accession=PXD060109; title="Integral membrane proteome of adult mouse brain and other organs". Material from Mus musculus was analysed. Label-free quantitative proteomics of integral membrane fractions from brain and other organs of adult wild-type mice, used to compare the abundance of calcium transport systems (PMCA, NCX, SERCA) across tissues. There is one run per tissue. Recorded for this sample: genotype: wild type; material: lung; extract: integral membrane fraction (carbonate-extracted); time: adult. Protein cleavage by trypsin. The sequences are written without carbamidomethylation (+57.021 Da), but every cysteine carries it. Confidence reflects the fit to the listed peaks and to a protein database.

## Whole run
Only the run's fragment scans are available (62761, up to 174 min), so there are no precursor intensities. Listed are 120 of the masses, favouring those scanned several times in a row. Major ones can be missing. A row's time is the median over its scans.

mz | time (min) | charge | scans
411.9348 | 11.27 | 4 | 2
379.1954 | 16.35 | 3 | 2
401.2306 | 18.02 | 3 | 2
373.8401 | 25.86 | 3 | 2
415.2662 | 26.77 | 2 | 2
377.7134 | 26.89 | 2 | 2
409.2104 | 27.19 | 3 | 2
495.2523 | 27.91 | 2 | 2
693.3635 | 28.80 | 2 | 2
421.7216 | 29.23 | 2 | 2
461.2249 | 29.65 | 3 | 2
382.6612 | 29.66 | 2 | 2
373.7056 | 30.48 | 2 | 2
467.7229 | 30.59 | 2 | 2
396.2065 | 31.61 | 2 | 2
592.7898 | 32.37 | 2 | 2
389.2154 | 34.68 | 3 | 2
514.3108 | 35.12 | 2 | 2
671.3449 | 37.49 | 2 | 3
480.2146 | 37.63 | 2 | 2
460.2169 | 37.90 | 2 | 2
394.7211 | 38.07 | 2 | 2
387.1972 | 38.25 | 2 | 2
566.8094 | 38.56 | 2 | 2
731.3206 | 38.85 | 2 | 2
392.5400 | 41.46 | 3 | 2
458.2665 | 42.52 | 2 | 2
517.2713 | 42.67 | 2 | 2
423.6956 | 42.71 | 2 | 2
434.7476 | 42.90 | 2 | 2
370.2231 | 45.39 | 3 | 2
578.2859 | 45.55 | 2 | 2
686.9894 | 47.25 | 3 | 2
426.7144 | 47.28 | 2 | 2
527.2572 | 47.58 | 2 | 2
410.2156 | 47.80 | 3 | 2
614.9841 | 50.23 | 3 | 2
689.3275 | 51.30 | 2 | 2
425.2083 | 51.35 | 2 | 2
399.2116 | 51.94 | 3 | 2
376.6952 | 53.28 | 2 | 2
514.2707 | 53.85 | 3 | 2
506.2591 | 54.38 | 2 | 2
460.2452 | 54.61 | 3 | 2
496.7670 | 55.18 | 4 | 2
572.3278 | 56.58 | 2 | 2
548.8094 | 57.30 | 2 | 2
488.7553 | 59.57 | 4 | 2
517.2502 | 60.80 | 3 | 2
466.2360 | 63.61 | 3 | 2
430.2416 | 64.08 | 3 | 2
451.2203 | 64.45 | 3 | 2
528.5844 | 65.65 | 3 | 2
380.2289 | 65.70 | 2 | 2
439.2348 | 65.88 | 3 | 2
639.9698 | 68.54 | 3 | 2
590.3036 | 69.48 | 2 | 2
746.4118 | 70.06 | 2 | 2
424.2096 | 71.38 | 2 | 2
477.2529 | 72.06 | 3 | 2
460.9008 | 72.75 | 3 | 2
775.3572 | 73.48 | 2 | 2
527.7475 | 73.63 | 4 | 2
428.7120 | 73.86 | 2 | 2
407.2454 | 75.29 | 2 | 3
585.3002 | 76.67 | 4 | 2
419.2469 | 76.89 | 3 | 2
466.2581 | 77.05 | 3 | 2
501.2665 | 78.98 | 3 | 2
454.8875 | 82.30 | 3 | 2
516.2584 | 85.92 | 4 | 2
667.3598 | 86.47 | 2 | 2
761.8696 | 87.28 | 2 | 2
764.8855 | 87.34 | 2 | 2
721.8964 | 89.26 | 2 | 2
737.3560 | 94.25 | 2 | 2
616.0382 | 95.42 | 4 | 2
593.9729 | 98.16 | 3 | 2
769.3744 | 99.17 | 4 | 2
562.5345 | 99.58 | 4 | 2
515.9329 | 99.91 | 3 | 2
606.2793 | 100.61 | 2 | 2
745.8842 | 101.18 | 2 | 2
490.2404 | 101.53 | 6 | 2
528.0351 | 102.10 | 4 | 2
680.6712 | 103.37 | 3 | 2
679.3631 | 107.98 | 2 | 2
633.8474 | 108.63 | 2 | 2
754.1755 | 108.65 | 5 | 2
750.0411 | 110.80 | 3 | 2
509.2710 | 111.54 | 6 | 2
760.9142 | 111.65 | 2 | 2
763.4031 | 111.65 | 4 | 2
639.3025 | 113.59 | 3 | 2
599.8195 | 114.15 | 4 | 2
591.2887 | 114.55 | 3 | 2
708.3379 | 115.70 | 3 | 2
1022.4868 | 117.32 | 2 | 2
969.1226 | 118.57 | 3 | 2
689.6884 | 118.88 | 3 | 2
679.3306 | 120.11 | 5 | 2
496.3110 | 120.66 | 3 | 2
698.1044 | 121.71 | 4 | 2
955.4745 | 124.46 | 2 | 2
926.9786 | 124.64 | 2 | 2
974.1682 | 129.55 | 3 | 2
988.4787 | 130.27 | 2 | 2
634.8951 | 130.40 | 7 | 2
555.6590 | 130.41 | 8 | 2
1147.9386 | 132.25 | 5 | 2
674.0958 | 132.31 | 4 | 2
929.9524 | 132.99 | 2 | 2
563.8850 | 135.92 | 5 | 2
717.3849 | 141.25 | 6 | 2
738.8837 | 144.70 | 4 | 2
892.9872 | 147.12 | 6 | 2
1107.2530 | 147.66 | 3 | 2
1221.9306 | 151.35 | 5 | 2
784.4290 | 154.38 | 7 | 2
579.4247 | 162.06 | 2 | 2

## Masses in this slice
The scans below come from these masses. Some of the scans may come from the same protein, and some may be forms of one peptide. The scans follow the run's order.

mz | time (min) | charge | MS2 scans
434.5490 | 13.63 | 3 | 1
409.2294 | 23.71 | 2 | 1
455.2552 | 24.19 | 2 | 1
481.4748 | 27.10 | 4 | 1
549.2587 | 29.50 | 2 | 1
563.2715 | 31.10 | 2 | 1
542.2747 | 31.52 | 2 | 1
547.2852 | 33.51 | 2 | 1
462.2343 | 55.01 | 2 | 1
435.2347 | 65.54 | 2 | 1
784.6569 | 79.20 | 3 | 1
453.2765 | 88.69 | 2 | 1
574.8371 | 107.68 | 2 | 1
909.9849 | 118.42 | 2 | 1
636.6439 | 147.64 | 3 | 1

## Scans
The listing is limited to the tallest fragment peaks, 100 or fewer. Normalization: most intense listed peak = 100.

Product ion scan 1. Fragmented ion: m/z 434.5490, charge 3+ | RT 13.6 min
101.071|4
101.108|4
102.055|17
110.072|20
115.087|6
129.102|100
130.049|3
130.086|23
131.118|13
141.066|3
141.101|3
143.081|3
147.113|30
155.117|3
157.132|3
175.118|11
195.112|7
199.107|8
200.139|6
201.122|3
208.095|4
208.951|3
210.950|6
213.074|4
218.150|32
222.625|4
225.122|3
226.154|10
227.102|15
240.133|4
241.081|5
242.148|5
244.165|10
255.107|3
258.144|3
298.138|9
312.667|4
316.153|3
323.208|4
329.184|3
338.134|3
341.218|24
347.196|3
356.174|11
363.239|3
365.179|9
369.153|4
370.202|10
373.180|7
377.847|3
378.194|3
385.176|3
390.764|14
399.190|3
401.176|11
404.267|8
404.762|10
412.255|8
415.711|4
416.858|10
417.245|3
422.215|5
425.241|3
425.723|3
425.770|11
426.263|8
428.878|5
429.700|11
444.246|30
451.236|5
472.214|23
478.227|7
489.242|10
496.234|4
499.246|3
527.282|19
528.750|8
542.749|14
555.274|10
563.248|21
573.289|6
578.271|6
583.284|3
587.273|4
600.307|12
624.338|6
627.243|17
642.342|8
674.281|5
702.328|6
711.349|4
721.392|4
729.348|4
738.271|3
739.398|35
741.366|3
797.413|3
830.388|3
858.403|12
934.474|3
Assigned peaks: imm(K) 101.108, imm(E) 102.055, y1-18 129.102, y1-17 130.086, y1 147.113, y2-18 200.139, y2-17 201.122, y2 218.150, y4^2 222.625, b2-17 255.107, internal-PEA 298.138, y3-18 329.184, y3 347.196, b6-18^2 356.174, b6^2 365.179, a3 373.180, b3 401.176, y7^2 415.711, precursor-17^3 428.878, b7^2 429.700, y4 444.246, y8^2 451.236, b4 472.214, b8^2 478.227, b9^2 542.749, y5-18 555.274, y5 573.289, b10^2 578.271, b5-17 583.284, b5 600.307, y6 702.328, b6-18 711.349, b6 729.348, b7 858.403
Top candidate: DREAKEEPEAK (99%)
Probably co-isolated: KPTEAPPK [z=2] - b2 226.154, y2 244.165, y3 341.218, y4 412.255, b5 527.282, b6 624.338, y6 642.342, y7 739.398

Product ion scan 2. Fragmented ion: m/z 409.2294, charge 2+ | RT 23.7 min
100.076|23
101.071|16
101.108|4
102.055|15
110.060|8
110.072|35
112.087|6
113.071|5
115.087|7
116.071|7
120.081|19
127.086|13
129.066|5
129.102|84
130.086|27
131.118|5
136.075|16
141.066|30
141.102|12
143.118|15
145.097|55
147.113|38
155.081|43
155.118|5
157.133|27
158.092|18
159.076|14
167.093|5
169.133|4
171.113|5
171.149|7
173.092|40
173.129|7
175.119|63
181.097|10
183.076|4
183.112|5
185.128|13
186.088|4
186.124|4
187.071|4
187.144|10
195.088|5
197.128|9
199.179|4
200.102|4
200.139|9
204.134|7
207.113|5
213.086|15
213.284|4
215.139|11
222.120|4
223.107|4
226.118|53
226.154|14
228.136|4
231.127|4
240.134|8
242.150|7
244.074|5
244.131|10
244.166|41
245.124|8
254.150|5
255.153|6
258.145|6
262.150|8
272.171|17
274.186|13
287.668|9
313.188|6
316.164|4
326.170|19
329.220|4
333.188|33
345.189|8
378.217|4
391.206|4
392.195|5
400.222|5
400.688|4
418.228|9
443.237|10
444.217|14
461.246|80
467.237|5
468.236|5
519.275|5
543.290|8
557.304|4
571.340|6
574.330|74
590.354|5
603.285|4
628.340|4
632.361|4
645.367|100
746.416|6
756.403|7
Assigned peaks: imm(Q) 101.071, imm(R-17) 112.087, internal-AS-18 141.066, a2 145.097, b2-18 155.081, internal-AL-28 157.133, y1-17 158.092, internal-AS 159.076, b2 173.092, y1 175.119, internal-AL 185.128, internal-QA 200.102, y4-18^2 222.120, b3-18 226.118, y4^2 231.127, internal-LQ 242.150, b3 244.131, y2-17 245.124, y2 262.150, y5^2 287.668, internal-ALQ 313.188, y3-17 316.164, y3 333.188, precursor-18^2 400.222, y4-18 443.237, y4-17 444.217, y4 461.246, y5-17 557.304, y5 574.330, y6-17 628.340, y6 645.367, y7 746.416
Top candidate: ATALQASR (99%)

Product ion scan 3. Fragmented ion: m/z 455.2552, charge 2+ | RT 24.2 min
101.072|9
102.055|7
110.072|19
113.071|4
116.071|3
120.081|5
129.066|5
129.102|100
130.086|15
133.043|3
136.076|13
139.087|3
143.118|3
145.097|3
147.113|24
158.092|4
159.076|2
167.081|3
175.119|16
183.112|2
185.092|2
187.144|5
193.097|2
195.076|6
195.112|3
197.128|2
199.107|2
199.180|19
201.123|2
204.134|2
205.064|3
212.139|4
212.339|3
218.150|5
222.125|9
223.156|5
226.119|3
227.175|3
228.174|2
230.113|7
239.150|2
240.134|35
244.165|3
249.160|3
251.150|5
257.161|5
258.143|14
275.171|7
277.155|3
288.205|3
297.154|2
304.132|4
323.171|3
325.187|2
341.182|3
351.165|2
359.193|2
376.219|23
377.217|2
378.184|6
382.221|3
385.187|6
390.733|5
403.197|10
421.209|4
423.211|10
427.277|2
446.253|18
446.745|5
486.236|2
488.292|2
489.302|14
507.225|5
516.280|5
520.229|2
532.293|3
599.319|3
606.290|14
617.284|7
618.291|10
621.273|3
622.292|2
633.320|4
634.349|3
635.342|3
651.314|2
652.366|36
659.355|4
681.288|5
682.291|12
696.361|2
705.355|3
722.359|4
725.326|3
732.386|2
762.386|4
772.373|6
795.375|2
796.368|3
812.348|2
Assigned peaks: imm(Q) 101.072, a1 102.055, y1-18 129.102, y1-17 130.086, imm(Y) 136.076, y1 147.113, b2-18 240.134, y2-18 257.161, b2 258.143, y2 275.171, y3-17 359.193, y3 376.219, y6-17^2 382.221, y6^2 390.733, b3-18 403.197, b3 421.209, precursor-18^2 446.253, precursor-17^2 446.745, y4 489.302, b4-18 516.280, b5 635.342, y5 652.366
Top candidate: EKYLTQK (95%)

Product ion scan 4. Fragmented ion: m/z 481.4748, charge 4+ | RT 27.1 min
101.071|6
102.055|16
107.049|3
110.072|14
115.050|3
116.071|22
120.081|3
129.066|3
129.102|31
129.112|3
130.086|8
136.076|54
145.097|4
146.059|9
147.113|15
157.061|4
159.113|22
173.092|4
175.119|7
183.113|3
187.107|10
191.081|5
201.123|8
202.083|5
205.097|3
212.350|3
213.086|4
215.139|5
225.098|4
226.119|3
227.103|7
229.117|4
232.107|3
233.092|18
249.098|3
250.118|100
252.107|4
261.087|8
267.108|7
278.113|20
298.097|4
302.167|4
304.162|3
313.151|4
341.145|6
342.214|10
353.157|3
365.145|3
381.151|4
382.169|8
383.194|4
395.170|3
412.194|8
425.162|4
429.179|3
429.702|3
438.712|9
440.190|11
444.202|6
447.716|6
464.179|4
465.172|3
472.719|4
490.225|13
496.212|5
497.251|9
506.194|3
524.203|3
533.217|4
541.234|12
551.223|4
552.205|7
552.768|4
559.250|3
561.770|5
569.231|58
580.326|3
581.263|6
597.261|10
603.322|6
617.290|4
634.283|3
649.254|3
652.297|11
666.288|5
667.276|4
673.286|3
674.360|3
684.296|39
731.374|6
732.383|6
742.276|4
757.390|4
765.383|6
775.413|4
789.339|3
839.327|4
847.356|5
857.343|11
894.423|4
Assigned peaks: imm(Q) 101.071, imm(E) 102.055, imm(H) 110.072, y1-18 129.102, y1-17 130.086, y1 147.113, b2 202.083, b3-17 313.151, y6^2 383.194, y7-18^2 438.712, y3 444.202, y7^2 447.716, y8^2 497.251, b6-18 541.234, y9-18^2 552.768, b6 559.250, y9^2 561.770, y4 581.263, y10-17^2 617.290, y5 652.297, b7 673.286, y6 765.383, y7 894.423
Top candidate: SNKN[Deamidated]GGNQEVEIAHCHK (85%)

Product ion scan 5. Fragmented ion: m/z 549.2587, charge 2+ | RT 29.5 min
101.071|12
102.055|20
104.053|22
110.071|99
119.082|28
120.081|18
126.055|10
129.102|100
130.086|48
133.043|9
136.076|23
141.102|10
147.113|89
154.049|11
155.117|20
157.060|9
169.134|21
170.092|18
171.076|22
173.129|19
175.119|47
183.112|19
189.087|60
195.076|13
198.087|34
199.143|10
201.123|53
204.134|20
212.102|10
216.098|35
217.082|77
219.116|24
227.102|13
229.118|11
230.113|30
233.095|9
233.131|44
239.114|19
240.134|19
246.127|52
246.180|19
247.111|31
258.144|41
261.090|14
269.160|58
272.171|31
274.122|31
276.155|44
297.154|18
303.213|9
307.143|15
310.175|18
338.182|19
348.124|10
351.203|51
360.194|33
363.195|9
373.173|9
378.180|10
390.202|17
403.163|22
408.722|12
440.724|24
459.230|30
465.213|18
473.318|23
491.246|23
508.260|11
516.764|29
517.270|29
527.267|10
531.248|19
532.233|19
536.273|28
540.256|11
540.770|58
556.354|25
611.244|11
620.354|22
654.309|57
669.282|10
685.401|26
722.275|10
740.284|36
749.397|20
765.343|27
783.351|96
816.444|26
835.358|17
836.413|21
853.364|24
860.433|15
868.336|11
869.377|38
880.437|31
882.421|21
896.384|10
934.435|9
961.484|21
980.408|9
Assigned peaks: imm(E) 102.055, y1-18 129.102, y1-17 130.086, imm(Y) 136.076, y1 147.113, b3-18 198.087, b3 216.098, y2-18 258.144, y2 276.155, b4-18 297.154, y3-17 373.173, y3 390.202, y4 491.246, precursor-18^2 540.256, y5 654.309, y6-18 765.343, y6 783.351, y7 882.421
Top candidate: GGTVEYTNEK (99%)
Probably co-isolated: HTDQEELVK [z=2] - b2 239.114, y2 246.180, b5 611.244, b6 740.284, b7 853.364, y7 860.433, y8 961.484

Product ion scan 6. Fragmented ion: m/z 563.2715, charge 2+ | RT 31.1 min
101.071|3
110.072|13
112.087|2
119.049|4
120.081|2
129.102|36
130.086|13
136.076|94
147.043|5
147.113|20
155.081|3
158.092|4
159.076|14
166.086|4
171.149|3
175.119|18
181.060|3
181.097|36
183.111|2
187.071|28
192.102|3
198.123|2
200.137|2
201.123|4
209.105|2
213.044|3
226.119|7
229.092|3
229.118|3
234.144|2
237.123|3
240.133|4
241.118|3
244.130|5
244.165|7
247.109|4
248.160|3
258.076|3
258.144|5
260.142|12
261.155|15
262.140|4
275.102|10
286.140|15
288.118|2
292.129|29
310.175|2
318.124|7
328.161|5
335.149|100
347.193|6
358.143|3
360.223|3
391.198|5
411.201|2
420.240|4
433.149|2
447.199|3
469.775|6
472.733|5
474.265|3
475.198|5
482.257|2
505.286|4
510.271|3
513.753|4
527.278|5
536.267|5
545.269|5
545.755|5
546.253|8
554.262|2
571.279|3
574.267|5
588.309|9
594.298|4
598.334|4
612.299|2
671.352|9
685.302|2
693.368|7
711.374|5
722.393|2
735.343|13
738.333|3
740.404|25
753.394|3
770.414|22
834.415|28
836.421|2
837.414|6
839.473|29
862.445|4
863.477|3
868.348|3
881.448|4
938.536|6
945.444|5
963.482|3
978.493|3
Assigned peaks: imm(Q) 101.071, y1-18 129.102, y1-17 130.086, imm(Y) 136.076, y1 147.113, y2-17 244.130, y2 261.155, b2-17 275.102, b2 292.129, internal-NNV 328.161, y3 360.223, b3 391.198, y4 474.265, internal-VM[Oxidation]NN 475.198, precursor-18^2 554.262, y5-17 571.279, y5 588.309, y6 735.343, y7-64 770.414, y7 834.415, y8-17 945.444
Top candidate: YQVM[Oxidation]NNVNK (99%)
Probably co-isolated: DAVVGRPPADK [z=2] - b2 187.071, y2 262.140, b3 286.140, y5 527.278, b6 598.334, y7 740.404, y8 839.473, b9 863.477, y9 938.536, b10 978.493

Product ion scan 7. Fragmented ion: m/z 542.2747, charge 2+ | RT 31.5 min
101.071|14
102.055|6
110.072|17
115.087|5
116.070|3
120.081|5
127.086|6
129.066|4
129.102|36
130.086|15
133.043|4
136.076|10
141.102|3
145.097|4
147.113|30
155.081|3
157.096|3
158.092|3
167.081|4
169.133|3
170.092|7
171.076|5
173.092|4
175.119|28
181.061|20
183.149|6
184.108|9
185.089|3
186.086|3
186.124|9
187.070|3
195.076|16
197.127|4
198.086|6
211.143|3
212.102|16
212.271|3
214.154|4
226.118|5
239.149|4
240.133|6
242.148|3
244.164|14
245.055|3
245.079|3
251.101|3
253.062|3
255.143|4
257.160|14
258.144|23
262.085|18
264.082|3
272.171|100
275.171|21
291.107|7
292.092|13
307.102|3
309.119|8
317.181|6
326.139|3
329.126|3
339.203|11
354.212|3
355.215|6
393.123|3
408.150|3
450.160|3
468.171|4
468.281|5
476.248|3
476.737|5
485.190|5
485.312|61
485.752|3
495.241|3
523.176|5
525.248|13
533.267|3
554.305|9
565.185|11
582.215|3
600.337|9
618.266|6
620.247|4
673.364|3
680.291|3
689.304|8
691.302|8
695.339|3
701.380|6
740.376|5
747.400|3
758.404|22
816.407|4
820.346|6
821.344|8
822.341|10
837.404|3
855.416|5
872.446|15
Assigned peaks: imm(Q) 101.071, y1-18 129.102, y1-17 130.086, y1 147.113, a2 184.108, b2-17 195.076, b2 212.102, y2-18 257.160, y2-17 258.144, y2 275.171, b3-17 309.119, internal-PIQ 339.203, y4-17 468.281, y9-18^2 476.248, y9-17^2 476.737, y4 485.312, precursor-18^2 533.267, b6-17 582.215, y5 600.337, y6 701.380, y7 758.404, y8-17 855.416, y8 872.446
Top candidate: NPNGTDPIQK (99%)
Probably co-isolated: NM[Oxidation]MAACDPR [z=2] - y1 175.119, b2 262.085, y2 272.171, b3 393.123, y5 618.266, y6 689.304, y7 820.346

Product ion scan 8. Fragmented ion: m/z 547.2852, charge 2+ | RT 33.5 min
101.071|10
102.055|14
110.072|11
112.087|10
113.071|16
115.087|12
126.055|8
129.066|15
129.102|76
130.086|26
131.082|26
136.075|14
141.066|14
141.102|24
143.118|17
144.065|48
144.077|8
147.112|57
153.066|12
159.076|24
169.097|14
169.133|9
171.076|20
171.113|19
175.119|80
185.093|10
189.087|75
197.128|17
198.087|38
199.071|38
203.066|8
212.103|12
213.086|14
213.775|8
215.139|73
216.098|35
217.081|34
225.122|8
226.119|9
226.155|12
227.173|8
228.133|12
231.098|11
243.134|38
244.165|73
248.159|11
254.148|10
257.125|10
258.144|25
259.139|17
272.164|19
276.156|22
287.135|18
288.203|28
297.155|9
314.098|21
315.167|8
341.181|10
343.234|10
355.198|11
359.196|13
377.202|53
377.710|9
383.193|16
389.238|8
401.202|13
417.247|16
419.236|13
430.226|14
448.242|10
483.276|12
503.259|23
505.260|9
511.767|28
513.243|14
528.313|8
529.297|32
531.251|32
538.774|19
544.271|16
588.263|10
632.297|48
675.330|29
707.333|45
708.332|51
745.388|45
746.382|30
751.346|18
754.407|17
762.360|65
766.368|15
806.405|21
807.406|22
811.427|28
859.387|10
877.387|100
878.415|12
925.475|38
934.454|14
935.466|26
Assigned peaks: imm(E) 102.055, y1-18 129.102, y1-17 130.086, a2 141.102, y1 147.112, b2 169.097, y3 343.234, y7^2 377.710, y10-17^2 503.259, y10^2 511.767, y5 528.313, precursor-17^2 538.774, b8 751.346, y7 754.407, y8 811.427, y9 925.475
Top candidate: APNGPEANPVK (85%)
Probably co-isolated: ASGAVYNGEPK [z=2] - b2 159.076, b3 216.098, y2 244.165, b4 287.135, y5 544.271, y6 707.333, y7 806.405

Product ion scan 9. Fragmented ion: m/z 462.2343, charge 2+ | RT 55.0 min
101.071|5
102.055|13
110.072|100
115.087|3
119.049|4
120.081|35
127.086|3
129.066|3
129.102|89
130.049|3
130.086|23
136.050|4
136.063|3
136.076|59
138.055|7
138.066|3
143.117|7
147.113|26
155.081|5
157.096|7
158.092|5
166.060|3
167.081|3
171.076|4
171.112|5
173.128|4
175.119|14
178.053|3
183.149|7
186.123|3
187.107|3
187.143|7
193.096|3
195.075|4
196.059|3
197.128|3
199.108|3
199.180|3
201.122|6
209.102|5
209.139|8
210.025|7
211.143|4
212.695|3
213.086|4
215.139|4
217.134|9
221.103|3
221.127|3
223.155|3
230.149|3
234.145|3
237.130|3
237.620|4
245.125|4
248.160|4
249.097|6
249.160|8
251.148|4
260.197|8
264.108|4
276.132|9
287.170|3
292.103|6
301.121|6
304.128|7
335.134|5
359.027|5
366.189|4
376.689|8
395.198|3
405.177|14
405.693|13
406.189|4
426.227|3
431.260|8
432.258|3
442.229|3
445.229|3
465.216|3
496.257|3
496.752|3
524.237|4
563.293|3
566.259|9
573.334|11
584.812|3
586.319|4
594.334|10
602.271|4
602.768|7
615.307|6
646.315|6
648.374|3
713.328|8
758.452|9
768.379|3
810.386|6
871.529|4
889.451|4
Assigned peaks: imm(F) 120.081, y1-18 129.102, y1-17 130.086, y1 147.113, a2 183.149, y2-18 186.123, y2-17 187.107, b2 211.143, y7^2 405.693, y4 465.216, y5 566.259, y6 713.328, y7 810.386
Top candidate: IPFTTCGK (95%)

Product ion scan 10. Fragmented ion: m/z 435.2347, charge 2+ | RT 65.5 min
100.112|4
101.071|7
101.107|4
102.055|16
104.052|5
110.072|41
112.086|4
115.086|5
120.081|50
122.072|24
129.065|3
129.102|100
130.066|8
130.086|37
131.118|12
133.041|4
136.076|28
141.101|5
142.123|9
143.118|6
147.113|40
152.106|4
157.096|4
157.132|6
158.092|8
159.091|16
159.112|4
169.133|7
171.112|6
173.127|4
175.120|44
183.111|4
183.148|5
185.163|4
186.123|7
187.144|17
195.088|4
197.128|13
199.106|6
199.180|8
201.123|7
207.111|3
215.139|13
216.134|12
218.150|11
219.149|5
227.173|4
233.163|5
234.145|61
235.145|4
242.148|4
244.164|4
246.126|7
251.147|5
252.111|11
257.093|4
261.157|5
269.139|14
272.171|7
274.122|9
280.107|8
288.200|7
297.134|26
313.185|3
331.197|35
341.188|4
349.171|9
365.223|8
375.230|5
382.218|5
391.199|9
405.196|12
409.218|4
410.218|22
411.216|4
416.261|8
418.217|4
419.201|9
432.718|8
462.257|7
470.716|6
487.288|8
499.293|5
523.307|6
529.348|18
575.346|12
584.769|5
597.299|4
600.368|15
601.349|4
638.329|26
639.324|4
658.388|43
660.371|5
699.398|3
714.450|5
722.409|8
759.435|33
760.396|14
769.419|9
Assigned peaks: no ion series assigned
Top candidate: no reliable match

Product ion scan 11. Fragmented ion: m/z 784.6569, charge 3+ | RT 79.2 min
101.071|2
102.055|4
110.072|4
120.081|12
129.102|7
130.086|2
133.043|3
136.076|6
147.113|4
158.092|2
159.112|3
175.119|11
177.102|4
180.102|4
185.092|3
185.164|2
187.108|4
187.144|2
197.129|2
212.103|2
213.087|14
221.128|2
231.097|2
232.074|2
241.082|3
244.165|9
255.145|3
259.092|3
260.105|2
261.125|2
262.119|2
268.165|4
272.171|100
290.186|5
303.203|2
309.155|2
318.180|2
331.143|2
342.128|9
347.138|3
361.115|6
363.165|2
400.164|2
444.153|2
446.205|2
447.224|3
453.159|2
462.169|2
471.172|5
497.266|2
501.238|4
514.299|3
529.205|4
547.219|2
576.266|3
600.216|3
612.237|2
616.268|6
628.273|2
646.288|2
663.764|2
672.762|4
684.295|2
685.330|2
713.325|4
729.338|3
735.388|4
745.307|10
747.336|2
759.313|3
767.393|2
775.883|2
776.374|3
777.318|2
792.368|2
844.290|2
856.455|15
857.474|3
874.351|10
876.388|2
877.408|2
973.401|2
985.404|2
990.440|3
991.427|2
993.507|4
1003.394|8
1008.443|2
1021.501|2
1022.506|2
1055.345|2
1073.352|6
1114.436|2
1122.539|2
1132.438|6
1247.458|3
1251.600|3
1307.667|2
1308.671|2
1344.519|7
Assigned peaks: imm(E) 102.055, imm(F) 120.081, imm(C(cam)) 133.043, y1-17 158.092, a2 159.112, y1 175.119, internal-PD-28 185.092, b2 187.108, internal-NP 212.103, internal-PD 213.087, internal-ET 231.097, internal-CA 232.074, internal-EE-18 241.082, y2-17 255.145, internal-EE 259.092, internal-VC 260.105, internal-FN 262.119, b3-18 268.165, y2 272.171, internal-VCA 331.143, internal-PDE 342.128, internal-SVC 347.138, internal-CAE 361.115, internal-TFN 363.165, b4 446.205, internal-PDEE 471.172, y4 501.238, internal-PDEEE 600.216, y5 616.268, b6-18 628.273, b6 646.288, y11^2 672.762, y6 745.307, b7 747.336, y7 874.351, b8-18 876.388, b9-18 990.440, b9-17 991.427, y8 1003.394, b9 1008.443, y9-18 1114.436, y9 1132.438, y10 1247.458, y11 1344.519
Top candidate: VSVCAETFNPDEEEEDNDPR (99%)

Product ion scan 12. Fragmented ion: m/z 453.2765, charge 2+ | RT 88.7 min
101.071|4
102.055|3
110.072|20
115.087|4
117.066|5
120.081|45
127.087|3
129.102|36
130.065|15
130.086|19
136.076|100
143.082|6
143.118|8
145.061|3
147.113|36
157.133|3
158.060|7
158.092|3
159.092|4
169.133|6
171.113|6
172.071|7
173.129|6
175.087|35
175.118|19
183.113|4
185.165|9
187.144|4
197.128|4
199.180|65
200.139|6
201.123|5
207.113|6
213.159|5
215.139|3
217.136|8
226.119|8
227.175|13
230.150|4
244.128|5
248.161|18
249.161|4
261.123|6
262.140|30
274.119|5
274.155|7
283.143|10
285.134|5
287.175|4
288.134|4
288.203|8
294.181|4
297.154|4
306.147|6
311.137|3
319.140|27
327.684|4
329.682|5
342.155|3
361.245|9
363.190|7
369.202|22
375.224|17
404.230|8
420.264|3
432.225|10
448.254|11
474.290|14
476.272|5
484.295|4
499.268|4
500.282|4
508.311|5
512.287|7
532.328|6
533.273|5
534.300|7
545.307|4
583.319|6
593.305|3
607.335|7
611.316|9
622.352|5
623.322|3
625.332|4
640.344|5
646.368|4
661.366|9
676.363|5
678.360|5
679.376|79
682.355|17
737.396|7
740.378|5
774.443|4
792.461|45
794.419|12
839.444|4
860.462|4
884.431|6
Assigned peaks: imm(F) 120.081, y1-18 129.102, y1-17 130.086, y1 147.113, a2 199.180, b2 227.175, y2-18 230.150, y2 248.161, internal-GNF 319.140, y3 361.245, internal-LGNF 432.225, y4 508.311, b5 545.307, y5 622.352, y6-18 661.366, y6 679.376, y7-18 774.443, y7 792.461
Top candidate: ILGNFLTK (99%)
Probably co-isolated: LGPQAFFK [z=2] - b2 171.113, y2 294.181, y4 512.287, y5 640.344, y6 737.396, y7 794.419

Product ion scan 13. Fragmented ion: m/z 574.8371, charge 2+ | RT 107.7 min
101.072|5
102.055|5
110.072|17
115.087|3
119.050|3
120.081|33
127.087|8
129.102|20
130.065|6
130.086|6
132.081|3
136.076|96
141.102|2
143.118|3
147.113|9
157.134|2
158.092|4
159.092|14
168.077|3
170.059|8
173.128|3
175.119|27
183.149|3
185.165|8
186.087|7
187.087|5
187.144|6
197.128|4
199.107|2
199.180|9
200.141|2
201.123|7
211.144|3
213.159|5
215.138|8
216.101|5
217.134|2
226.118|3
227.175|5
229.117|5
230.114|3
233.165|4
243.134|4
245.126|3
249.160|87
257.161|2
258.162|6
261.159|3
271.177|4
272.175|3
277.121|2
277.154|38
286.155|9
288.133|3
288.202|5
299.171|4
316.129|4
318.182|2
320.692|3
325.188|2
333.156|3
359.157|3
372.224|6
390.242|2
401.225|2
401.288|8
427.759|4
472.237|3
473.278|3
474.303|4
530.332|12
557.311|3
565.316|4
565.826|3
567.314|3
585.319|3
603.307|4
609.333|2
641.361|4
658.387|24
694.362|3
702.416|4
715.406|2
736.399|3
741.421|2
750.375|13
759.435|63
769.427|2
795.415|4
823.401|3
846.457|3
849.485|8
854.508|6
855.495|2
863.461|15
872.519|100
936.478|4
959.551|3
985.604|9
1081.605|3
Assigned peaks: imm(Q) 101.072, imm(E) 102.055, imm(Y) 136.076, y1-17 158.092, y1 175.119, internal-LT-28 187.144, internal-LT-18 197.128, internal-LL-28 199.180, internal-LT 215.138, internal-LL 227.175, internal-TQ 230.114, internal-EL 243.134, a2 249.160, y2-17 271.177, b2 277.154, y2 288.202, y5-18^2 320.692, internal-TQE 359.157, b3-18 372.224, b3 390.242, y3 401.288, y7-18^2 427.759, internal-LTQE 472.237, b4-18 473.278, y4 530.332, y5-17 641.361, y5 658.387, y6-18 741.421, y6 759.435, y7-18 854.508, y7-17 855.495, y7 872.519, y8 985.604
Top candidate: YLLTQELLR (99%)

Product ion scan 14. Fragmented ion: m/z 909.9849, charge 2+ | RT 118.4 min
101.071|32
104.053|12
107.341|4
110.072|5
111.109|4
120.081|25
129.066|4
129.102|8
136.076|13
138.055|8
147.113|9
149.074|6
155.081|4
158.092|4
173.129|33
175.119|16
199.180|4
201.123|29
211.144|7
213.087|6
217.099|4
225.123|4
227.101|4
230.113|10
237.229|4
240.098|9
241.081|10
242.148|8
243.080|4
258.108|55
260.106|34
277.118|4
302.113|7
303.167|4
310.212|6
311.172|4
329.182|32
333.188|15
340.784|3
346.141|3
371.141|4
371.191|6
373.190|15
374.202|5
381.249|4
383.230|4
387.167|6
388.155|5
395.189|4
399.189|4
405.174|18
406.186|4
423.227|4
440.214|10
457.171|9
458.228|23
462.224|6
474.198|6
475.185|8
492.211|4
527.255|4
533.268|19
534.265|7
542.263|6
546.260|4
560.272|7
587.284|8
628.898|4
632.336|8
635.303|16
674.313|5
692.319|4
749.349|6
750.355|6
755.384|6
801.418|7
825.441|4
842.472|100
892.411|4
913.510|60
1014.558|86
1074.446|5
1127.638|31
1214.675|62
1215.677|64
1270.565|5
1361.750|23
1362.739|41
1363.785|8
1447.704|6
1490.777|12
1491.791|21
Assigned peaks: imm(Q) 101.071, imm(F) 120.081, y1-17 158.092, a2 173.129, y1 175.119, b2 201.123, internal-PL 211.144, internal-QE-28 230.113, internal-QE-18 240.098, internal-IQ 242.148, internal-QE 258.108, internal-EF 277.118, internal-PLV 310.212, b3-18 311.172, b3 329.182, y3 333.188, internal-IQE 371.191, internal-APLV 381.249, internal-LTAP 383.230, internal-QEF-18 387.167, internal-QEF 405.174, b4-18 440.214, b4 458.228, internal-QEFS 492.211, y5 533.268, b5-18 587.284, y6 632.336, b6-18 674.313, b6 692.319, y15-17^2 801.418, y8-17 825.441, y8 842.472, y9 913.510, y10 1014.558, y11 1127.638, y12 1214.675, y12+i 1215.677, y13 1361.750, y14 1490.777, y14+i 1491.791
Top candidate: SIQEFSLTAPLVAESAR (99%)

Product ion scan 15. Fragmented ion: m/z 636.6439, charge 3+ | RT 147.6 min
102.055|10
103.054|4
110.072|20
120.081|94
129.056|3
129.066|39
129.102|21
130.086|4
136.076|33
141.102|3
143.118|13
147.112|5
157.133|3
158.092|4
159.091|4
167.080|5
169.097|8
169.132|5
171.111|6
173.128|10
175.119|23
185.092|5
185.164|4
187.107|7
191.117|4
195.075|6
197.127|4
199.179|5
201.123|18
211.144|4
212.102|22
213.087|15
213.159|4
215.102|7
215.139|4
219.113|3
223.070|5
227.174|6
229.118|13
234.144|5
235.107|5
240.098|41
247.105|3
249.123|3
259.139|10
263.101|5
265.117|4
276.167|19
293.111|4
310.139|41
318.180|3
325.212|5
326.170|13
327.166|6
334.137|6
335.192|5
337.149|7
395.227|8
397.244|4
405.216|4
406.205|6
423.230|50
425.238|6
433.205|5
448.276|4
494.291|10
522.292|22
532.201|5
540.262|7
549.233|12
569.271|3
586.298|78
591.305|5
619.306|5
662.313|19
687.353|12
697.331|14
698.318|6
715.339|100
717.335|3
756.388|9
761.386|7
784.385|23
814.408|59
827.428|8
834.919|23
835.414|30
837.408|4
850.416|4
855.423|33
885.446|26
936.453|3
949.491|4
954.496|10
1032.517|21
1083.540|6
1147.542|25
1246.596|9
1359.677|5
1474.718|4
Assigned peaks: imm(E) 102.055, imm(F) 120.081, imm(Y) 136.076, internal-AV-28 143.118, y1-17 158.092, internal-AV 171.111, y1 175.119, internal-PD-28 185.092, internal-LV-28 185.164, internal-VD-28 187.107, internal-FA-28 191.117, internal-DL-28 201.123, a2 212.102, internal-PD 213.087, internal-LV 213.159, internal-VD 215.102, internal-FA 219.113, b2-17 223.070, internal-DL 229.118, internal-DF-28 235.107, b2 240.098, internal-FT 249.123, y2-17 259.139, internal-DF 263.101, internal-EY-28 265.117, y2 276.167, internal-EY 293.111, internal-PPD 310.139, internal-FAV 318.180, internal-PDL 326.170, internal-DFA 334.137, b3 337.149, y3-17 406.205, y3 423.230, internal-PDLV 425.238, internal-VDFA 433.205, internal-PPDLV 522.292, b5-17 532.201, internal-PDLVD 540.262, b5 549.233, y4-17 569.271, y4 586.298, b6 662.313, y5-18 697.331, y5-17 698.318, y5 715.339, b7 761.386, y6 814.408, y14^2 834.919, y14^2+i 835.414, y7 885.446, y8 1032.517, y9 1147.542, y10 1246.596, y11 1359.677, y12 1474.718
Top candidate: [Gln->pyro-Glu]-QQPPDLVDFAVEYFTR (99%)

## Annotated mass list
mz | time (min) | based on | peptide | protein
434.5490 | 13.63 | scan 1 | DREAKEEPEAK | Piezo1
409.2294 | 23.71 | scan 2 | ATALQASR | Piezo1
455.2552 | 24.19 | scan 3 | EKYLTQK | Ano6 (or a close relative)
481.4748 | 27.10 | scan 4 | SNKN[Deamidated]GGNQEVEIAHCHK | Prkar2a
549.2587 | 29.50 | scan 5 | GGTVEYTNEK | Piezo1
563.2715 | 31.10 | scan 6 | YQVM[Oxidation]NNVNK | Ano6
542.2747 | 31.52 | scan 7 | NPNGTDPIQK | Ano6
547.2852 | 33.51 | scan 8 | APNGPEANPVK | Piezo1
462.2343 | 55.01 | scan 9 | IPFTTCGK | Ano6
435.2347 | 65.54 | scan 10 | unknown | -
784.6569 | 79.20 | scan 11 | VSVCAETFNPDEEEEDNDPR | Prkar2a
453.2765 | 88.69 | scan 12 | ILGNFLTK | Piezo1
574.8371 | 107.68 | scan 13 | YLLTQELLR | Piezo1
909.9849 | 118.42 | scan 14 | SIQEFSLTAPLVAESAR | Gp1bb
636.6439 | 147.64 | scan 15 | [Gln->pyro-Glu]-QQPPDLVDFAVEYFTR | Prkar2a

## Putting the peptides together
- Scans 1, 2, 5, 8, 12 and 13: 6 peptides of Piezo-type mechanosensitive ion channel component 1 (Piezo1, E2JF22). These scans cover residues 1311-1318, 1539-1547, 1824-1834, 2105-2112, 2330-2339 and 2378-2388 of its 2547 residues.
- Scans 3, 6, 7 and 9: 4 peptides of Anoctamin-6 (Ano6, Q6P9J9). These scans cover residues 222-230, 442-449, 492-501 and 871-877 of its 911 residues. 1 of the peptides could also come from a close relative.
- Scans 4, 11 and 15: 3 peptides of cAMP-dependent protein kinase type II-alpha regulatory subunit (Prkar2a, P12367). These scans cover residues 23-38, 95-114 and 313-329 of its 401 residues.